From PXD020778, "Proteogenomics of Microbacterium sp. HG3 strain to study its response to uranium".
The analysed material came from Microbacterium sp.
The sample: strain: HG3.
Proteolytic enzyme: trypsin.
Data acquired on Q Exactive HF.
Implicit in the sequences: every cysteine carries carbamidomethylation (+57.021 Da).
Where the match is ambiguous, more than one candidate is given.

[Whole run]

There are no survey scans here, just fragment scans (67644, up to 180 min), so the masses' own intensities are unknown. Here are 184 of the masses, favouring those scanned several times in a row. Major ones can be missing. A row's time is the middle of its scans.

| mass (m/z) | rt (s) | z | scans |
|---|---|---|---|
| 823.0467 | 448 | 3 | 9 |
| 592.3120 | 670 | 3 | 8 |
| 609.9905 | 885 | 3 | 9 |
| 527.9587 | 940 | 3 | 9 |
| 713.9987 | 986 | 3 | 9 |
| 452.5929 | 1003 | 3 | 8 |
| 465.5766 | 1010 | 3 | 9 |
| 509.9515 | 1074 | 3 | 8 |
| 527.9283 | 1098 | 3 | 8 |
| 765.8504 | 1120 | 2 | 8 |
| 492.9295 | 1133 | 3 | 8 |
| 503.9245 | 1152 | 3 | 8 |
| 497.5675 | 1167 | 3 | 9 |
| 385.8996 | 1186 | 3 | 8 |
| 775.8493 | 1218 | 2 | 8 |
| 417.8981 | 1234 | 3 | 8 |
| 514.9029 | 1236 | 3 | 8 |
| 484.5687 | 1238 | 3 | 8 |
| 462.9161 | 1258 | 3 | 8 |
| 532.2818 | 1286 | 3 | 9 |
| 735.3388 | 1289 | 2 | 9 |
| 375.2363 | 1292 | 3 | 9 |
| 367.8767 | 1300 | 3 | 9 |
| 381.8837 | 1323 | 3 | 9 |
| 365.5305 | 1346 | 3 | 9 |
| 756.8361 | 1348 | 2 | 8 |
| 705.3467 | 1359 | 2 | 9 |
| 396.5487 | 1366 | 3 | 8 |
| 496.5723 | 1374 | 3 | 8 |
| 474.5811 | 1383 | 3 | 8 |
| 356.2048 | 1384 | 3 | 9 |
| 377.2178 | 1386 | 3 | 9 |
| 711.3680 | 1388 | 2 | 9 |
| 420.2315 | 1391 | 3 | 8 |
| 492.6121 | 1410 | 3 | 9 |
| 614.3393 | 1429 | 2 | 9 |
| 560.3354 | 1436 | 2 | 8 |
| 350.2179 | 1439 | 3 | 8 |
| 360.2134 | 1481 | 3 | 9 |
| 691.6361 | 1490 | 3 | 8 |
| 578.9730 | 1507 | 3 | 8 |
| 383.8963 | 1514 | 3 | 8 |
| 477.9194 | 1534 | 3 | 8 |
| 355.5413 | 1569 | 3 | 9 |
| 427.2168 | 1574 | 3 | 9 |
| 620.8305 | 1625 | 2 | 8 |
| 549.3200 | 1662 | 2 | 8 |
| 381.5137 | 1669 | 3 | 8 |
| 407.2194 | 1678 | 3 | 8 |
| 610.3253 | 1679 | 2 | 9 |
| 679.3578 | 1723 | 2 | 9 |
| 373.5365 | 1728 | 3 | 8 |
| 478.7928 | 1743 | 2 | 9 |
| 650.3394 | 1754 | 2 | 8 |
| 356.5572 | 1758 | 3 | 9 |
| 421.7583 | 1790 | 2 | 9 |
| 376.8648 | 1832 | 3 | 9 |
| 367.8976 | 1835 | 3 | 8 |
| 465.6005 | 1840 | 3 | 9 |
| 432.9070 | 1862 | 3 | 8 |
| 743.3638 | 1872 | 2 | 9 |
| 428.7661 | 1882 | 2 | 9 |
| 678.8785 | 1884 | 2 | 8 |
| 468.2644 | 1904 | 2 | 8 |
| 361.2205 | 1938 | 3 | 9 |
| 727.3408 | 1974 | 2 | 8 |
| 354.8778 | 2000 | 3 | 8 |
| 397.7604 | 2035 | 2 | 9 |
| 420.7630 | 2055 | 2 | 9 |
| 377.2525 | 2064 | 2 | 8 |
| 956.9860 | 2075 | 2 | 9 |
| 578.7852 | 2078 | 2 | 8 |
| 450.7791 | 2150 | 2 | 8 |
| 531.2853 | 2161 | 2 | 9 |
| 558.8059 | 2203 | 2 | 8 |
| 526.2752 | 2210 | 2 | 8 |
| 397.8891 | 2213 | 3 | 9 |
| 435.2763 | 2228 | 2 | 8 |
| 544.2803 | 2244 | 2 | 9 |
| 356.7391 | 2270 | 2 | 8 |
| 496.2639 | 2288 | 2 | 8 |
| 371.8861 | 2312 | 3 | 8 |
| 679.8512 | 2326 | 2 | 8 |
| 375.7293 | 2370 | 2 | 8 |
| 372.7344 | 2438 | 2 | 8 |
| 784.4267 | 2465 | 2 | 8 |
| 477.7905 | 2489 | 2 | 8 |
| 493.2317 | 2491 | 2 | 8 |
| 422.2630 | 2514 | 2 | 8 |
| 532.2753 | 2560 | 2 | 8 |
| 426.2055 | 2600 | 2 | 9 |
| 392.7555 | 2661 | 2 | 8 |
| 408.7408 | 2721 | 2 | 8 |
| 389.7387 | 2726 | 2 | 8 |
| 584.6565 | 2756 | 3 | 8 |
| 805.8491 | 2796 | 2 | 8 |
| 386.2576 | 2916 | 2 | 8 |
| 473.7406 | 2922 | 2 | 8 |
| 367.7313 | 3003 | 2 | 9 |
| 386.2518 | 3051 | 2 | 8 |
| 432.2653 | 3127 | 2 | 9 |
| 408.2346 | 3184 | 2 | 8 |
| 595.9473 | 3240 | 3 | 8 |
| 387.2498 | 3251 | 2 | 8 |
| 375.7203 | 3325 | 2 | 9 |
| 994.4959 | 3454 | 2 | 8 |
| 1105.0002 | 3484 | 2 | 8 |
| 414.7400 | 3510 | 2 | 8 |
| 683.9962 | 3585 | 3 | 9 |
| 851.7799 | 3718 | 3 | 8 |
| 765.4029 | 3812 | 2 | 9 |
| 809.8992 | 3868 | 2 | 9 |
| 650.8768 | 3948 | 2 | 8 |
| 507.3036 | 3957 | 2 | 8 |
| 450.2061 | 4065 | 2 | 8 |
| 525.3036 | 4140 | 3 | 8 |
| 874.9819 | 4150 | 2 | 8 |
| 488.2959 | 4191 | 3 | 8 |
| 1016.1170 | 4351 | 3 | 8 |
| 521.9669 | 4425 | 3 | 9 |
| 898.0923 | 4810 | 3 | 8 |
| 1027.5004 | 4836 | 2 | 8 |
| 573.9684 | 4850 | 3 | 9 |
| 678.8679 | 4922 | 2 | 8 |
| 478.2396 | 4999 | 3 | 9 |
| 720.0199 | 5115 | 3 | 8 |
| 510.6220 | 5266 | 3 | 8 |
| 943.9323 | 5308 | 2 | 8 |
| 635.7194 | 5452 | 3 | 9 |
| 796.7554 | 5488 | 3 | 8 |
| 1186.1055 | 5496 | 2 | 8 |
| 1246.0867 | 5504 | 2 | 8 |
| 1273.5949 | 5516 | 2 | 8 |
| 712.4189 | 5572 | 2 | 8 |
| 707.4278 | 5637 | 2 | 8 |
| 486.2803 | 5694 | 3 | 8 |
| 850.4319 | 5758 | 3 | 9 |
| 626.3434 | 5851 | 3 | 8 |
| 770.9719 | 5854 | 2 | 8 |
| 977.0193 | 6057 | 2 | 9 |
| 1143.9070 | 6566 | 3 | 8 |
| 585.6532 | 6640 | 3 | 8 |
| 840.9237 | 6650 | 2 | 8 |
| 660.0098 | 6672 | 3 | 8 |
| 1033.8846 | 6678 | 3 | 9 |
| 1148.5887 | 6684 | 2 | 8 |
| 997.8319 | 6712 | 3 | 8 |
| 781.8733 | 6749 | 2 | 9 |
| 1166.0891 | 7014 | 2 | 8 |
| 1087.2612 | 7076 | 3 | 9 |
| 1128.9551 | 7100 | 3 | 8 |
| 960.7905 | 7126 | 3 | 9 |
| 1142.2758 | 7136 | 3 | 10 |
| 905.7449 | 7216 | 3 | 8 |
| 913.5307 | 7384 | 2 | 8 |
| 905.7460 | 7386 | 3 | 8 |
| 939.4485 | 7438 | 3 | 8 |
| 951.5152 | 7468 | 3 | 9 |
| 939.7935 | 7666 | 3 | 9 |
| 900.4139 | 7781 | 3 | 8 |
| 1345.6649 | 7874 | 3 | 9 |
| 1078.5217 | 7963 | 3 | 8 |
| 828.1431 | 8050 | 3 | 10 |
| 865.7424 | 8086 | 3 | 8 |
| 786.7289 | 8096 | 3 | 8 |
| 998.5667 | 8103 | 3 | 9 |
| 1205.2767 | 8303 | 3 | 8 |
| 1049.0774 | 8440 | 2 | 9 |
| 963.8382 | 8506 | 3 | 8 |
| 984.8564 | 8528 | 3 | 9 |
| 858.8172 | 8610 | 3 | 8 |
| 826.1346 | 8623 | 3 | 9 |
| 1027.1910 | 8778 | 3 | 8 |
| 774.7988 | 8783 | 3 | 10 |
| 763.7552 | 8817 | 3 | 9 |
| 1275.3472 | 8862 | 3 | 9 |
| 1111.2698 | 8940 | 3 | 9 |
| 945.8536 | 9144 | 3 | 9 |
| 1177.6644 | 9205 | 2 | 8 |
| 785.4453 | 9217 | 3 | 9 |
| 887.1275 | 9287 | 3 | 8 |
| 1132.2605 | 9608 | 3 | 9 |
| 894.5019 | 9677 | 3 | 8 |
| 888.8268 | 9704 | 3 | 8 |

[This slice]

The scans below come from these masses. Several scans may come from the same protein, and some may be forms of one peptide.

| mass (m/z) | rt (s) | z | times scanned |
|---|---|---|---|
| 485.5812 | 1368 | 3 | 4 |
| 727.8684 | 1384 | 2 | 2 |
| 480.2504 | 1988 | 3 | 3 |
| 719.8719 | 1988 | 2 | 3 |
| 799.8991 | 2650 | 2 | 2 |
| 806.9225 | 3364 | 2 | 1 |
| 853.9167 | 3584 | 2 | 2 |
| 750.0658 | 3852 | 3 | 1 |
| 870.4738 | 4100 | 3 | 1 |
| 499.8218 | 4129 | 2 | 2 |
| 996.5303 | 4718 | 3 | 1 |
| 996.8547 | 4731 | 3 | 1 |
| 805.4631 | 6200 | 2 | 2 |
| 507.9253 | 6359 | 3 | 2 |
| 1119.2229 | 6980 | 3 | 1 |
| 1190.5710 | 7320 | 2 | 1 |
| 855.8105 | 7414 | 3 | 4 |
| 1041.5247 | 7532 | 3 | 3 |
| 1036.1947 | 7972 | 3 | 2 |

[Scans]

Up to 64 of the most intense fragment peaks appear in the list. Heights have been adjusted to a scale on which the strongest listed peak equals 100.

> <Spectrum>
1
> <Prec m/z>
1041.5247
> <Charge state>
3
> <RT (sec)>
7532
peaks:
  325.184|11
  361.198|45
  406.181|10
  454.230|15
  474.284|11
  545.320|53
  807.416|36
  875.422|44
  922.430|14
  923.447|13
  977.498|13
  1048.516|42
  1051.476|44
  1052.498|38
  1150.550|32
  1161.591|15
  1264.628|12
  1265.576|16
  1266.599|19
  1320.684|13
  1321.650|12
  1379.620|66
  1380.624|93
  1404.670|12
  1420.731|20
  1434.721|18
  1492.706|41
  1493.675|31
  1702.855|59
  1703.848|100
Suggested sequence: TPGHNPLM[+15.9949]LALTGTPLINDVEDFDAIWR - 99%
Assignments:
325.184 int(NPL)
361.198 y2
406.181 int(PGHN)
474.284 y3
545.320 y4
807.416 y6
922.430 y7
977.498 b9
1048.516 b10
1051.476 y8
1150.550 y9
1161.591 b11
1265.576 y10
1379.620 y11
1380.624 y11+i
1420.731 b14
1492.706 y12
1702.855 y14
1703.848 y14+i

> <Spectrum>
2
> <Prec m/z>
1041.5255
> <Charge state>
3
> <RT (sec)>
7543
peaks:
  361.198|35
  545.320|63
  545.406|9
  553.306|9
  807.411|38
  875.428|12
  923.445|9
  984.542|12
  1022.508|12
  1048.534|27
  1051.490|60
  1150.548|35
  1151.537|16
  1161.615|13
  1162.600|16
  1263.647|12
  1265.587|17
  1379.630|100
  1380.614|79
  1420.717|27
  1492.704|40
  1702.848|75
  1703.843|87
The same precursor as scan 1 and at about the same time. The peaks in common include scan 1's y4, y6, y8, y9, y10, y11, y12 and y14.
Suggested sequence: TPGHNPLM[+15.9949]LALTGTPLINDVEDFDAIWR - 90%
Assignments:
361.198 y2
545.320 y4
807.411 y6
1048.534 b10
1051.490 y8
1150.548 y9
1161.615 b11
1265.587 y10
1379.630 y11
1420.717 b14
1492.704 y12
1702.848 y14
1703.843 y14+i

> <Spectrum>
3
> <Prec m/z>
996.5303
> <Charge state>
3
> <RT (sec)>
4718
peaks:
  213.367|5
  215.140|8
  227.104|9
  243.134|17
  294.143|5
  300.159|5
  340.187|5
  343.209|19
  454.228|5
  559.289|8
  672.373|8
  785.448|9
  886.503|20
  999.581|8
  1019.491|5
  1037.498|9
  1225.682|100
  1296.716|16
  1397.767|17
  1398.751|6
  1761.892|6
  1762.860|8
Suggested sequence: IEGTATANAHAPGGIEVTAPEITLLSEPAR picked at isotope +1 - 90%
Source protein: Aspartate--tRNA(Asp/Asn) ligase (aspS, A0AAD3X505, Microbacterium maritypicum)
Assignments:
215.140 a2
227.104 int(PE)
243.134 b2
300.159 b3
340.187 int(PEI)
343.209 y3
454.228 b5-H2O
559.289 y5
672.373 y6
785.448 y7
886.503 y8
999.581 y9
1019.491 b11-H2O
1037.498 b11
1225.682 y11
1296.716 y12
1397.767 y13
1761.892 b19

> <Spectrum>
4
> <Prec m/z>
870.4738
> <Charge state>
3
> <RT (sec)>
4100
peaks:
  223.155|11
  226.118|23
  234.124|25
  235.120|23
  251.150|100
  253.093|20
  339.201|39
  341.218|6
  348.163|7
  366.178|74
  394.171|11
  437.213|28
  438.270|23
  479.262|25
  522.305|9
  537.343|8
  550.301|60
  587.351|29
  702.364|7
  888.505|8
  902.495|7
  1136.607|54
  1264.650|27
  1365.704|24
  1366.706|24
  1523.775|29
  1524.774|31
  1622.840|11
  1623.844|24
Suggested sequence: LHDLAPGALVVSATGAPHTVDAEVLR - 99%
Source protein: Adenosylhomocysteinase (F6W70_00110, A0AAD3ZYW1, Microbacterium maritypicum)
Assignments:
223.155 a2
226.118 int(APG)
235.120 int(PH)
251.150 b2
253.093 int(HD)
339.201 int(LAPG)
341.218 int(GALV)
348.163 b3-H2O
366.178 b3
437.213 int(HDLA)
438.270 int(PGALV)
479.262 b4
522.305 a5
537.343 int(PGALVV)
550.301 b5
587.351 y5
702.364 y6
888.505 b9
902.495 y8
1136.607 y10
1264.650 y12
1365.704 y13
1366.706 y13+i
1523.775 y15
1524.774 y15+i
1622.840 y16

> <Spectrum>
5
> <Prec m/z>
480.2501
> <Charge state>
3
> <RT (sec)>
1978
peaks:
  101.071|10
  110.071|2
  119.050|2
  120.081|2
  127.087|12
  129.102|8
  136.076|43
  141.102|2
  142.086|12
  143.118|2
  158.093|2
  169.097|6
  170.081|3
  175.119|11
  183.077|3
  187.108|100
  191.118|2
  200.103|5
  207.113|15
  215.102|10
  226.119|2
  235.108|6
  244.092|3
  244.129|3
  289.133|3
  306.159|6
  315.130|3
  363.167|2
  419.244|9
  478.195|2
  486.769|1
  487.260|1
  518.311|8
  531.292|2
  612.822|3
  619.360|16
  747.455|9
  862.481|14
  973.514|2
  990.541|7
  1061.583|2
Suggested sequence: DVYAQDKTVIMR - 99%
Assignments:
101.071 imm(Q)
136.076 imm(Y)
158.093 y1-NH3
175.119 y1
187.108 a2
200.103 int(AQ)
207.113 int(YA-CO)
215.102 b2
235.108 int(YA)
244.092 int(QD)
244.129 int(DK)
289.133 y2-NH3
306.159 y2
315.130 int(AQD)
363.167 int(YAQ)
419.244 y3
478.195 int(YAQD)
486.769 y8-H2O^2
487.260 y8-NH3^2
518.311 y4
531.292 y9^2
612.822 y10^2
619.360 y5
747.455 y6
862.481 y7
973.514 y8-NH3
990.541 y8
1061.583 y9

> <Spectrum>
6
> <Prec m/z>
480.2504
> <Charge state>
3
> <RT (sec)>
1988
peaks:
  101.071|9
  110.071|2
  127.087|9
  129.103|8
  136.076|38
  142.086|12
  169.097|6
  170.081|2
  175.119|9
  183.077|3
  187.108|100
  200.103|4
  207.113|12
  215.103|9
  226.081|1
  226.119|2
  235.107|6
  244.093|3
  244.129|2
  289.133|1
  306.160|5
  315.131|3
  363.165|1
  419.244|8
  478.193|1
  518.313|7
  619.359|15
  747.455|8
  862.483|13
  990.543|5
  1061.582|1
Same precursor as scan 5 and at about the same time. The peaks in common include that scan's y2, y3, y4, y5, y6, y7, y8 and y9.
Suggested sequence: DVYAQDKTVIMR - 99%
Assignments:
101.071 imm(Q)
136.076 imm(Y)
175.119 y1
187.108 a2
200.103 int(AQ)
207.113 int(YA-CO)
215.103 b2
235.107 int(YA)
244.093 int(QD)
244.129 int(DK)
289.133 y2-NH3
306.160 y2
315.131 int(AQD)
363.165 int(YAQ)
419.244 y3
478.193 int(YAQD)
518.313 y4
619.359 y5
747.455 y6
862.483 y7
990.543 y8
1061.582 y9

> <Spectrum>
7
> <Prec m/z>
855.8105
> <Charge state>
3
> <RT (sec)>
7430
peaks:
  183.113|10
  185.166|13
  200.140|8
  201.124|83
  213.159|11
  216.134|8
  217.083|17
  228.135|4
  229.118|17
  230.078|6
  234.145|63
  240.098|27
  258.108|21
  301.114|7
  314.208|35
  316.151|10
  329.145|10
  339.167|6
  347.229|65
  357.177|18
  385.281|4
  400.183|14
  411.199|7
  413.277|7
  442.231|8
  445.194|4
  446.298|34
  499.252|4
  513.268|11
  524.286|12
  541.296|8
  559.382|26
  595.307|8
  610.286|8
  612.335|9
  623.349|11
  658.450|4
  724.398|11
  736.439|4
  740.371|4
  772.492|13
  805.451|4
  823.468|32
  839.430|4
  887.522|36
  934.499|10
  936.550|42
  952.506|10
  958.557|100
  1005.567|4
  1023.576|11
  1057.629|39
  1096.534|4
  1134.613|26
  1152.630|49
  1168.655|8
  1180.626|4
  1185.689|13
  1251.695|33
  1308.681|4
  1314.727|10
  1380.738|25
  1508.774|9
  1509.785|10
Suggested sequence: TVLVSSHVLSEVEQVADNVLVLSK - 99%
Source protein: ATP-binding cassette domain-containing protein (PWF71_15430, A0AAJ6AMQ3, Microbacterium maritypicum)
Assignments:
183.113 b2-H2O
185.166 int(VL-CO)
200.140 int(QV-CO)
201.124 b2
213.159 int(VL)
216.134 y2-H2O
217.083 int(SE)
228.135 int(QV)
229.118 int(EV)
230.078 int(DN)
234.145 y2
240.098 int(EQ-H2O)
258.108 int(EQ)
301.114 int(ADN)
314.208 b3
316.151 int(SEV)
329.145 int(DNV)
339.167 int(VEQ-H2O)
347.229 y3
357.177 int(VEQ)
385.281 a4
400.183 int(VADN)
411.199 int(VSSH)
413.277 b4
442.231 int(DNVL)
445.194 int(SEVE)
446.298 y4
559.382 y5
658.450 y6
724.398 b7
772.492 y7
805.451 b8-H2O
823.468 b8
887.522 y8
936.550 b9
958.557 y9
1005.567 b10-H2O
1023.576 b10
1057.629 y10
1134.613 b11-H2O
1152.630 b11
1168.655 y11-NH3
1185.689 y11
1251.695 b12
1314.727 y12
1380.738 b13

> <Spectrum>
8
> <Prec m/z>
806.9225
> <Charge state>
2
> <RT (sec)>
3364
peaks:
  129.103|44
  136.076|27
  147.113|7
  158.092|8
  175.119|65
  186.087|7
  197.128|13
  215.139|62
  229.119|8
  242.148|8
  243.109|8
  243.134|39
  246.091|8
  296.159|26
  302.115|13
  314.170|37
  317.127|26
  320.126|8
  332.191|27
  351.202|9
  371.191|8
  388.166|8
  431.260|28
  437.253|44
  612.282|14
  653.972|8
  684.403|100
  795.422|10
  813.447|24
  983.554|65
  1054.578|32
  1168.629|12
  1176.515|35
Suggested sequence: no reliable match

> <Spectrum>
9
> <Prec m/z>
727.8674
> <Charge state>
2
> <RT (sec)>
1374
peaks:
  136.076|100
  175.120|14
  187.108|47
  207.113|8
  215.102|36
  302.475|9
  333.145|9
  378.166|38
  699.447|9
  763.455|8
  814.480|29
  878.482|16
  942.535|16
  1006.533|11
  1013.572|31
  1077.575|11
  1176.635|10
Relative to scan 6, the neutral mass is about 15.99 Da heavier. The peaks in common include that scan's b2 and y1. Moved by the same mass: scan 6's y6 to 763.455, y7 to 878.482, y8 to 1006.533, y9 to 1077.575.
Suggested sequence: DVYAQDKTVIM[+15.9949]R - 99%
Assignments:
136.076 imm(Y)
175.120 y1
187.108 a2
215.102 b2
378.166 b3
763.455 y6
814.480 y7-CH4SO
878.482 y7
942.535 y8-CH4SO
1006.533 y8
1013.572 y9-CH4SO
1077.575 y9
1176.635 y10-CH4SO

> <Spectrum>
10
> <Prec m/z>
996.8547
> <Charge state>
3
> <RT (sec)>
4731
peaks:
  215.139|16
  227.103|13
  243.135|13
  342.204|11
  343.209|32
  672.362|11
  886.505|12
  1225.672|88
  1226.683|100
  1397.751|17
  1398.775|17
Suggested sequence: IEGTATANAHAPGGIEVTAPEITLLSEPAR picked at isotope +2 - 45%; IEGTATAN[+0.9840]AHAPGGIEVTAPEITLLSEPAR picked at isotope +1 - 15%
Source protein: Aspartate--tRNA(Asp/Asn) ligase (aspS, A0AAD3X505, Microbacterium maritypicum), if the peptide is right
Assignments (first sequence):
215.139 a2
227.103 int(PE)
243.135 b2
342.204 int(IEV)
343.209 y3
672.362 y6
886.505 y8
1225.672 y11
1226.683 y11+i
1397.751 y13

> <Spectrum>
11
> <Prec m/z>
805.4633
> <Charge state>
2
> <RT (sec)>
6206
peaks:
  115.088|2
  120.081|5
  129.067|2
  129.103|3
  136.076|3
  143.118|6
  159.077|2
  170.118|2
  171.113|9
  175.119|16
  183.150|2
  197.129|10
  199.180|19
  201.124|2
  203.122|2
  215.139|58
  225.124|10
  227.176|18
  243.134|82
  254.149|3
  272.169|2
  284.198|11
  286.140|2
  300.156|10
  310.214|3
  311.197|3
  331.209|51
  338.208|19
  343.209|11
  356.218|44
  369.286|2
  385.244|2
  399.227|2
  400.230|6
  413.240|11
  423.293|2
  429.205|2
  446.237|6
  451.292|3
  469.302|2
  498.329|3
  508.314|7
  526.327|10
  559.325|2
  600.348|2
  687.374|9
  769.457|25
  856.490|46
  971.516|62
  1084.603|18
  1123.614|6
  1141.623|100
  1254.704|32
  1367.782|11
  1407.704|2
Suggested sequence: EILLGIDSPLIDGVR - 99%
Assignments:
143.118 int(LG-CO)
171.113 int(LG)
175.119 y1
199.180 int(IL-CO)
215.139 a2
225.124 b2-H2O
227.176 int(IL)
243.134 b2
284.198 int(LLG)
286.140 int(GID)
331.209 y3
338.208 b3-H2O
356.218 b3
399.227 int(LGID)
429.205 y4-NH3
446.237 y4
451.292 b4-H2O
469.302 b4
498.329 a5
508.314 b5-H2O
526.327 b5
559.325 y5
769.457 y7
856.490 y8
971.516 y9
1084.603 y10
1123.614 y11-H2O
1141.623 y11
1254.704 y12
1367.782 y13

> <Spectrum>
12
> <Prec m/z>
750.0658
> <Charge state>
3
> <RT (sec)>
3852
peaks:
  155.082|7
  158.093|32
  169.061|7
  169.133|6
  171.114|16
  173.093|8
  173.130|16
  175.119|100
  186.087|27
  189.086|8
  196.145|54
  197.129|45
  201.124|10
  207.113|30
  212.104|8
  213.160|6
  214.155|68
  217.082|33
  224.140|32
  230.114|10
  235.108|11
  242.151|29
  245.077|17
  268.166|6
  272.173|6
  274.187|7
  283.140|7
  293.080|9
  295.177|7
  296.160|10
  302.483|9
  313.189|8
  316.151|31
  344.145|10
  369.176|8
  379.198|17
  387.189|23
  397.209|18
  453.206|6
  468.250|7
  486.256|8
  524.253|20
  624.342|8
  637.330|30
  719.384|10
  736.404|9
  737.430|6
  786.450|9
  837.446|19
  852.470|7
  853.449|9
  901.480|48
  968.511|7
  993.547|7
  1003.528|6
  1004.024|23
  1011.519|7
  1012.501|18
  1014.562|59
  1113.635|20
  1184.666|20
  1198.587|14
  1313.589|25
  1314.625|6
Suggested sequence: QLATQVEAARDAGVTVIAYDR picked at isotope +1 - 98%
Assignments:
158.093 y1-NH3
175.119 y1
214.155 a2
224.140 b2-H2O
242.151 b2
295.177 b3-H2O
296.160 b3-NH3
313.189 b3
397.209 b4-NH3
453.206 y3
524.253 y4
624.342 b6-NH3
637.330 y5
719.384 y6-NH3
736.404 y6
837.446 y7
853.449 y16^2
993.547 y9
1003.528 y19^2
1004.024 y19^2+i

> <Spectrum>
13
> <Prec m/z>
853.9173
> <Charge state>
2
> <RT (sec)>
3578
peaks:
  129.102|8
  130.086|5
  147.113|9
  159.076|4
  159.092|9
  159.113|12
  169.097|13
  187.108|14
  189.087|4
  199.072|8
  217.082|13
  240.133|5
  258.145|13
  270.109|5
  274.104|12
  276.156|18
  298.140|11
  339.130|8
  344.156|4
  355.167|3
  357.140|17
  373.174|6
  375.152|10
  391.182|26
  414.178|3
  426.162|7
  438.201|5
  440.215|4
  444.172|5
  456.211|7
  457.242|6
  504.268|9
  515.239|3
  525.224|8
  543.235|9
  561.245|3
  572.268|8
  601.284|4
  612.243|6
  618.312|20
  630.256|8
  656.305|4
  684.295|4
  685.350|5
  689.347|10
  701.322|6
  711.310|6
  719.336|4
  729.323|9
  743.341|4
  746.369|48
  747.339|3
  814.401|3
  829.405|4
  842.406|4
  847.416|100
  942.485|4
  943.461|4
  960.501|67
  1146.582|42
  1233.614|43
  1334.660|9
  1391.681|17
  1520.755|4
Suggested sequence: VSEGTSWITGANIDEK - 99%
Assignments:
129.102 y1-H2O
130.086 y1-NH3
147.113 y1
159.076 int(GT)
159.092 imm(W)
159.113 a2
169.097 b2-H2O
187.108 b2
189.087 int(TS)
199.072 int(SE-H2O)
217.082 int(SE)
258.145 y2-H2O
274.104 int(SEG)
276.156 y2
298.140 b3-H2O
344.156 int(TGAN)
373.174 b4
375.152 int(SEGT)
391.182 y3
456.211 b5-H2O
504.268 y4
601.284 y5-NH3
618.312 y5
689.347 y6
719.336 a7
729.323 b7-H2O
746.369 y7
747.339 b7
829.405 y8-H2O
842.406 b8-H2O
847.416 y8
942.485 y9-H2O
943.461 b9-H2O
960.501 y9
1146.582 y10
1233.614 y11
1334.660 y12
1391.681 y13

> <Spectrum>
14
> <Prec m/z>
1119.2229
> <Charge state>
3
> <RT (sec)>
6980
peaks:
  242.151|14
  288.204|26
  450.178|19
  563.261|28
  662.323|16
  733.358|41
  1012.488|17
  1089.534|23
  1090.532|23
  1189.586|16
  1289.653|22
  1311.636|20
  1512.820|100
Suggested sequence: GHGTGNDFIIIADPDAELDLTVEQVAVLCDR picked at isotope +2 - 90%
Assignments:
450.178 y3
563.261 y4
662.323 y5
733.358 y6
1012.488 b10
1089.534 y9
1090.532 y9+i
1289.653 y11
1311.636 b13

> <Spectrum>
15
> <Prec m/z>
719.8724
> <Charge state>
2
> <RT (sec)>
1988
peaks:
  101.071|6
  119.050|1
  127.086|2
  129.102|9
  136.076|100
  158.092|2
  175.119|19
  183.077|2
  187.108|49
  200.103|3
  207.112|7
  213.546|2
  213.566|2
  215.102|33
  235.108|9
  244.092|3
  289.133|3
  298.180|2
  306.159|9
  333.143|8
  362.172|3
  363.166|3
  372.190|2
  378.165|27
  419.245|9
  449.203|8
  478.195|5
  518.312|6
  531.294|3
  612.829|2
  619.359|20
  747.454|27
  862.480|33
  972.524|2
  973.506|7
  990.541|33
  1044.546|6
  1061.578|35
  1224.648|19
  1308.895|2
Same neutral mass as scan 6, at another charge and at about the same time. Recurring here: that scan's y2, y3, y4, y5, y6, y7, y8 and y9.
Suggested sequence: DVYAQDKTVIMR - 99%
Assignments:
101.071 imm(Q)
136.076 imm(Y)
158.092 y1-NH3
175.119 y1
187.108 a2
200.103 int(AQ)
207.112 int(YA-CO)
215.102 b2
235.108 int(YA)
244.092 int(QD)
289.133 y2-NH3
306.159 y2
363.166 int(YAQ)
372.190 int(QDK)
378.165 b3
419.245 y3
449.203 b4
478.195 int(YAQD)
518.312 y4
531.294 y9^2
612.829 y10^2
619.359 y5
747.454 y6
862.480 y7
972.524 y8-H2O
973.506 y8-NH3
990.541 y8
1044.546 y9-NH3
1061.578 y9
1224.648 y10

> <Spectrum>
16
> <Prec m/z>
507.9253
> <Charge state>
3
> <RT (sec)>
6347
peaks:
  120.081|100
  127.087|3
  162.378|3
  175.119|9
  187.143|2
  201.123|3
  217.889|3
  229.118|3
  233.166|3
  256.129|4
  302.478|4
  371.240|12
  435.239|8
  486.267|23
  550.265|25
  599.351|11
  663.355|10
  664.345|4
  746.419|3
Suggested sequence: GPTLEDVFIDLM[+15.9949]R - 90%
Source protein: ATP-binding cassette domain-containing protein (PWF71_15430, A0AAJ6AMQ3, Microbacterium maritypicum)
Assignments:
120.081 imm(F)
127.087 a2
175.119 y1
201.123 int(ID-CO)
229.118 int(ID)
256.129 b3
371.240 y3-CH4SO
435.239 y3
486.267 y4-CH4SO
550.265 y4
599.351 y5-CH4SO
663.355 y5
746.419 y6-CH4SO

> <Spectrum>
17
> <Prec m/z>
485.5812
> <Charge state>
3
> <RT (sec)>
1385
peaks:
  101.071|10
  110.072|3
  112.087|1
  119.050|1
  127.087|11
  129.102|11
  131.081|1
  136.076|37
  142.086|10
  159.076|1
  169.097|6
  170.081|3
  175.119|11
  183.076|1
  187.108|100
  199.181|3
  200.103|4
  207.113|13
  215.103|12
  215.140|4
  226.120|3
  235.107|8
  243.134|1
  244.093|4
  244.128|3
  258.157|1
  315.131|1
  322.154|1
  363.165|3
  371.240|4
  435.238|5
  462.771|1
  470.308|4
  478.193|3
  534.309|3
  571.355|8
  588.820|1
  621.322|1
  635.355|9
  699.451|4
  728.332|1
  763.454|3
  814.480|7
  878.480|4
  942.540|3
Same neutral mass as scan 9, in a different charge state and at about the same time. Recurring here: scan 9's b2, y1, y6 and y7.
Suggested sequence: DVYAQDKTVIM[+15.9949]R - 99%
Assignments:
101.071 imm(Q)
112.087 imm(R-NH3)
136.076 imm(Y)
175.119 y1
187.108 a2
200.103 int(AQ)
207.113 int(YA-CO)
215.103 b2
235.107 int(YA)
244.093 int(QD)
244.128 int(DK)
258.157 y2-CH4SO
315.131 int(AQD)
322.154 y2
363.165 int(YAQ)
371.240 y3-CH4SO
435.238 y3
470.308 y4-CH4SO
478.193 int(YAQD)
534.309 y4
571.355 y5-CH4SO
635.355 y5
699.451 y6-CH4SO
763.454 y6
814.480 y7-CH4SO
878.480 y7
942.540 y8-CH4SO

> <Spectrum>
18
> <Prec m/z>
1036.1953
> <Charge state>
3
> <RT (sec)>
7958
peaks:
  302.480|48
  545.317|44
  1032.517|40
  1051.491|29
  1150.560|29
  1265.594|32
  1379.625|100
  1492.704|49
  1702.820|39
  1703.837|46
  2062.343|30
Relative to scan 1, the neutral mass is about 15.99 Da lighter. Recurring here: scan 1's y4, y8, y9, y10, y11, y12 and y14. Moved by the same mass: that scan's b10 to 1032.517.
Suggested sequence: TPGHNPLMLALTGTPLINDVEDFDAIWR - 90%
Assignments:
545.317 y4
1032.517 b10
1051.491 y8
1150.560 y9
1265.594 y10
1379.625 y11
1492.704 y12
1702.820 y14
1703.837 y14+i

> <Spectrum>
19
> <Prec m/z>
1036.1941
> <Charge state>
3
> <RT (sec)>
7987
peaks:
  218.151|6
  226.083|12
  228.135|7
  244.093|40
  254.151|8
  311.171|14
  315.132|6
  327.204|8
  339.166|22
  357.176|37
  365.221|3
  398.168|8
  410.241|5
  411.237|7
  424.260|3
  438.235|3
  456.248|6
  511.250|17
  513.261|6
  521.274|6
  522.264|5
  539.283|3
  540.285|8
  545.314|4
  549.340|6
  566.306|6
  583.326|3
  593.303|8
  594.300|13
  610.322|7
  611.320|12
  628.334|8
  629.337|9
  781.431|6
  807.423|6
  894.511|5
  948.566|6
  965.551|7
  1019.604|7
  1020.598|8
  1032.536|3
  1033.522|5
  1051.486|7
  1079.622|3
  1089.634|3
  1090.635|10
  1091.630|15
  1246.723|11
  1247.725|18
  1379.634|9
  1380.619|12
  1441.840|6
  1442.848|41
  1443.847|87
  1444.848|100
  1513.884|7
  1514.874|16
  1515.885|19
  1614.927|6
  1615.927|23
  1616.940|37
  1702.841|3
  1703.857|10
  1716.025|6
The same precursor as scan 18 and at about the same time. Shared peaks include that scan's b10, y4, y8, y11 and y14.
Suggested sequence: TPGHNPLMLALTGTPLINDVEDFDAIWR - 60%
Assignments:
228.135 a3
545.314 y4
807.423 y6
1032.536 b10
1051.486 y8
1379.634 y11
1702.841 y14
Looks chimeric with: ENLVTAPVGVAAGEVIALFAK (2+, m/z 1035.09): y2 218.151, b2 244.093, b3 357.176, y3 365.221, b4 456.248, y5 549.340, b6 628.334, y11 1089.634, y15 1441.840

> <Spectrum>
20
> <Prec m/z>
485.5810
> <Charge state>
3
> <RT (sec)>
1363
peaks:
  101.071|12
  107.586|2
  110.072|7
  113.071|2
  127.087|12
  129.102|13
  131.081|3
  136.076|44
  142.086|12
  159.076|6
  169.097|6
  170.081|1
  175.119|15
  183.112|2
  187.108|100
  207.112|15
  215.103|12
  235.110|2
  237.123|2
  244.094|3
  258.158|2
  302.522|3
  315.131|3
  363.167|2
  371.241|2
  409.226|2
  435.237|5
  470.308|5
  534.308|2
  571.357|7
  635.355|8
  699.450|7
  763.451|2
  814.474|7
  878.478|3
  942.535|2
The same precursor as scan 17 and at about the same time. Recurring here: scan 17's b2, y1, y3, y4, y5, y6 and y7.
Suggested sequence: DVYAQDKTVIM[+15.9949]R - 99%
Assignments:
101.071 imm(Q)
136.076 imm(Y)
175.119 y1
187.108 a2
215.103 b2
244.094 int(QD)
258.158 y2-CH4SO
315.131 int(AQD)
363.167 int(YAQ)
371.241 y3-CH4SO
435.237 y3
470.308 y4-CH4SO
534.308 y4
571.357 y5-CH4SO
635.355 y5
699.450 y6-CH4SO
763.451 y6
814.474 y7-CH4SO
878.478 y7
942.535 y8-CH4SO

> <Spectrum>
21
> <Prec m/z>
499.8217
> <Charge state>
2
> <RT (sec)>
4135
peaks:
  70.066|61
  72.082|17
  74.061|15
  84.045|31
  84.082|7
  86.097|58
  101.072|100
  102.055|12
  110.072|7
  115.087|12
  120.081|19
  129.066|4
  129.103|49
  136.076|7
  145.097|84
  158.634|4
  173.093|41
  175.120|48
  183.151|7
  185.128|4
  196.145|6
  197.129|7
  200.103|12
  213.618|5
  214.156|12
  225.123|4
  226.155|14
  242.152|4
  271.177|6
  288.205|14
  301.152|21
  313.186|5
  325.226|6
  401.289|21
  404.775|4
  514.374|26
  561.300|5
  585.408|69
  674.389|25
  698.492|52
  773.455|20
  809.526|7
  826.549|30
Suggested sequence: TAQLALLLR - 99%
Source protein: Adenosylhomocysteinase (F6W70_00110, A0AAD3ZYW1, Microbacterium maritypicum)
Assignments:
74.061 a1
84.045 imm(Q-NH3)
86.097 imm(L/I)
101.072 imm(Q)
145.097 a2
173.093 b2
175.120 y1
185.128 int(LA)
200.103 int(AQ)
214.156 int(QL-CO)
242.152 int(QL)
271.177 y2-NH3
288.205 y2
301.152 b3
313.186 int(AQL)
401.289 y3
514.374 y4
585.408 y5
698.492 y6
809.526 y7-NH3
826.549 y7

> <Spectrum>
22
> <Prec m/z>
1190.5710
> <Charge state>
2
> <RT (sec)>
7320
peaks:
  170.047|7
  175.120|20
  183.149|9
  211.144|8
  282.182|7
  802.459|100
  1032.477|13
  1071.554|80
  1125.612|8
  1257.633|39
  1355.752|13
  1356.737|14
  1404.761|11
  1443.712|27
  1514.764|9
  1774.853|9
Suggested sequence: AAGYGSVMEAWWPGDPFAGLAAR - 90%
Assignments:
175.120 y1
802.459 y8
1071.554 y11
1257.633 y12
1443.712 y13
1514.764 y14
1774.853 y16

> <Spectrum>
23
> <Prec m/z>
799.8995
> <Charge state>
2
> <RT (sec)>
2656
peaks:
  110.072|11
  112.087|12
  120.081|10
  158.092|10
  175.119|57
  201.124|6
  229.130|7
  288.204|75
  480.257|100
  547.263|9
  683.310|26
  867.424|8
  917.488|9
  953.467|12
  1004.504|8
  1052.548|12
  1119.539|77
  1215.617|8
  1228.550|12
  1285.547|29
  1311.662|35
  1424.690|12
Suggested sequence: RFNEVTAVSDFSAR - 90%
Source protein: ATP-binding cassette domain-containing protein (PWF71_15430, A0AAJ6AMQ3, Microbacterium maritypicum)
Assignments:
112.087 imm(R-NH3)
120.081 imm(F)
158.092 y1-NH3
175.119 y1
201.124 int(VT)
229.130 y2-NH3
480.257 y4
547.263 b4
917.488 b8
953.467 y9
1004.504 b9
1052.548 y10
1119.539 b10
1424.690 b13

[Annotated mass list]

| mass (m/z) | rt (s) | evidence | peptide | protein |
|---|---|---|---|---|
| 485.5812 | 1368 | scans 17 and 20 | DVYAQDKTVIM[+15.9949]R | - |
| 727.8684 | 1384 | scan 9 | DVYAQDKTVIM[+15.9949]R | - |
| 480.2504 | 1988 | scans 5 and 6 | DVYAQDKTVIMR | - |
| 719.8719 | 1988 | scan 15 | DVYAQDKTVIMR | - |
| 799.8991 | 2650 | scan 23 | RFNEVTAVSDFSAR | ATP-binding cassette domain-containing protein (A0AAJ6AMQ3) |
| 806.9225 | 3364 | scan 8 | unassigned | - |
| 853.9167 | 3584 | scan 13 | VSEGTSWITGANIDEK | - |
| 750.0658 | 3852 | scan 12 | QLATQVEAARDAGVTVIAYDR picked at isotope +1 | - |
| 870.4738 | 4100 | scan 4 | LHDLAPGALVVSATGAPHTVDAEVLR | Adenosylhomocysteinase (A0AAD3ZYW1) |
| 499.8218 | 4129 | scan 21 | TAQLALLLR | Adenosylhomocysteinase (A0AAD3ZYW1) |
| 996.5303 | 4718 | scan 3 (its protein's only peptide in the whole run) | IEGTATANAHAPGGIEVTAPEITLLSEPAR picked at isotope +1 | aspS (rests on one peptide) |
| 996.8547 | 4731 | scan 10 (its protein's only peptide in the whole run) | IEGTATANAHAPGGIEVTAPEITLLSEPAR picked at isotope +2 (only a guess) | aspS, if the peptide is right (rests on one peptide) |
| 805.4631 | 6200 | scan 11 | EILLGIDSPLIDGVR | - |
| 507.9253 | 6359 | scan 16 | GPTLEDVFIDLM[+15.9949]R | ATP-binding cassette domain-containing protein (A0AAJ6AMQ3) |
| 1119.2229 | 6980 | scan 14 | GHGTGNDFIIIADPDAELDLTVEQVAVLCDR picked at isotope +2 | - |
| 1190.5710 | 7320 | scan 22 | AAGYGSVMEAWWPGDPFAGLAAR | - |
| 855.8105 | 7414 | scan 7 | TVLVSSHVLSEVEQVADNVLVLSK | ATP-binding cassette domain-containing protein (A0AAJ6AMQ3) |
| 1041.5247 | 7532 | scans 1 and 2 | TPGHNPLM[+15.9949]LALTGTPLINDVEDFDAIWR | - |
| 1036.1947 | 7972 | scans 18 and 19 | TPGHNPLMLALTGTPLINDVEDFDAIWR | - |

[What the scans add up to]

- Scans 4 and 21: 2 peptides of Adenosylhomocysteinase (F6W70_00110, A0AAD3ZYW1, Microbacterium maritypicum). These scans cover residues 121-129 and 320-345 of its 480 residues.
- Scans 7, 16 and 23: 3 peptides of ATP-binding cassette domain-containing protein (PWF71_15430, A0AAJ6AMQ3, Microbacterium maritypicum). These scans cover residues 15-28, 184-207 and 283-295 of its 666 residues.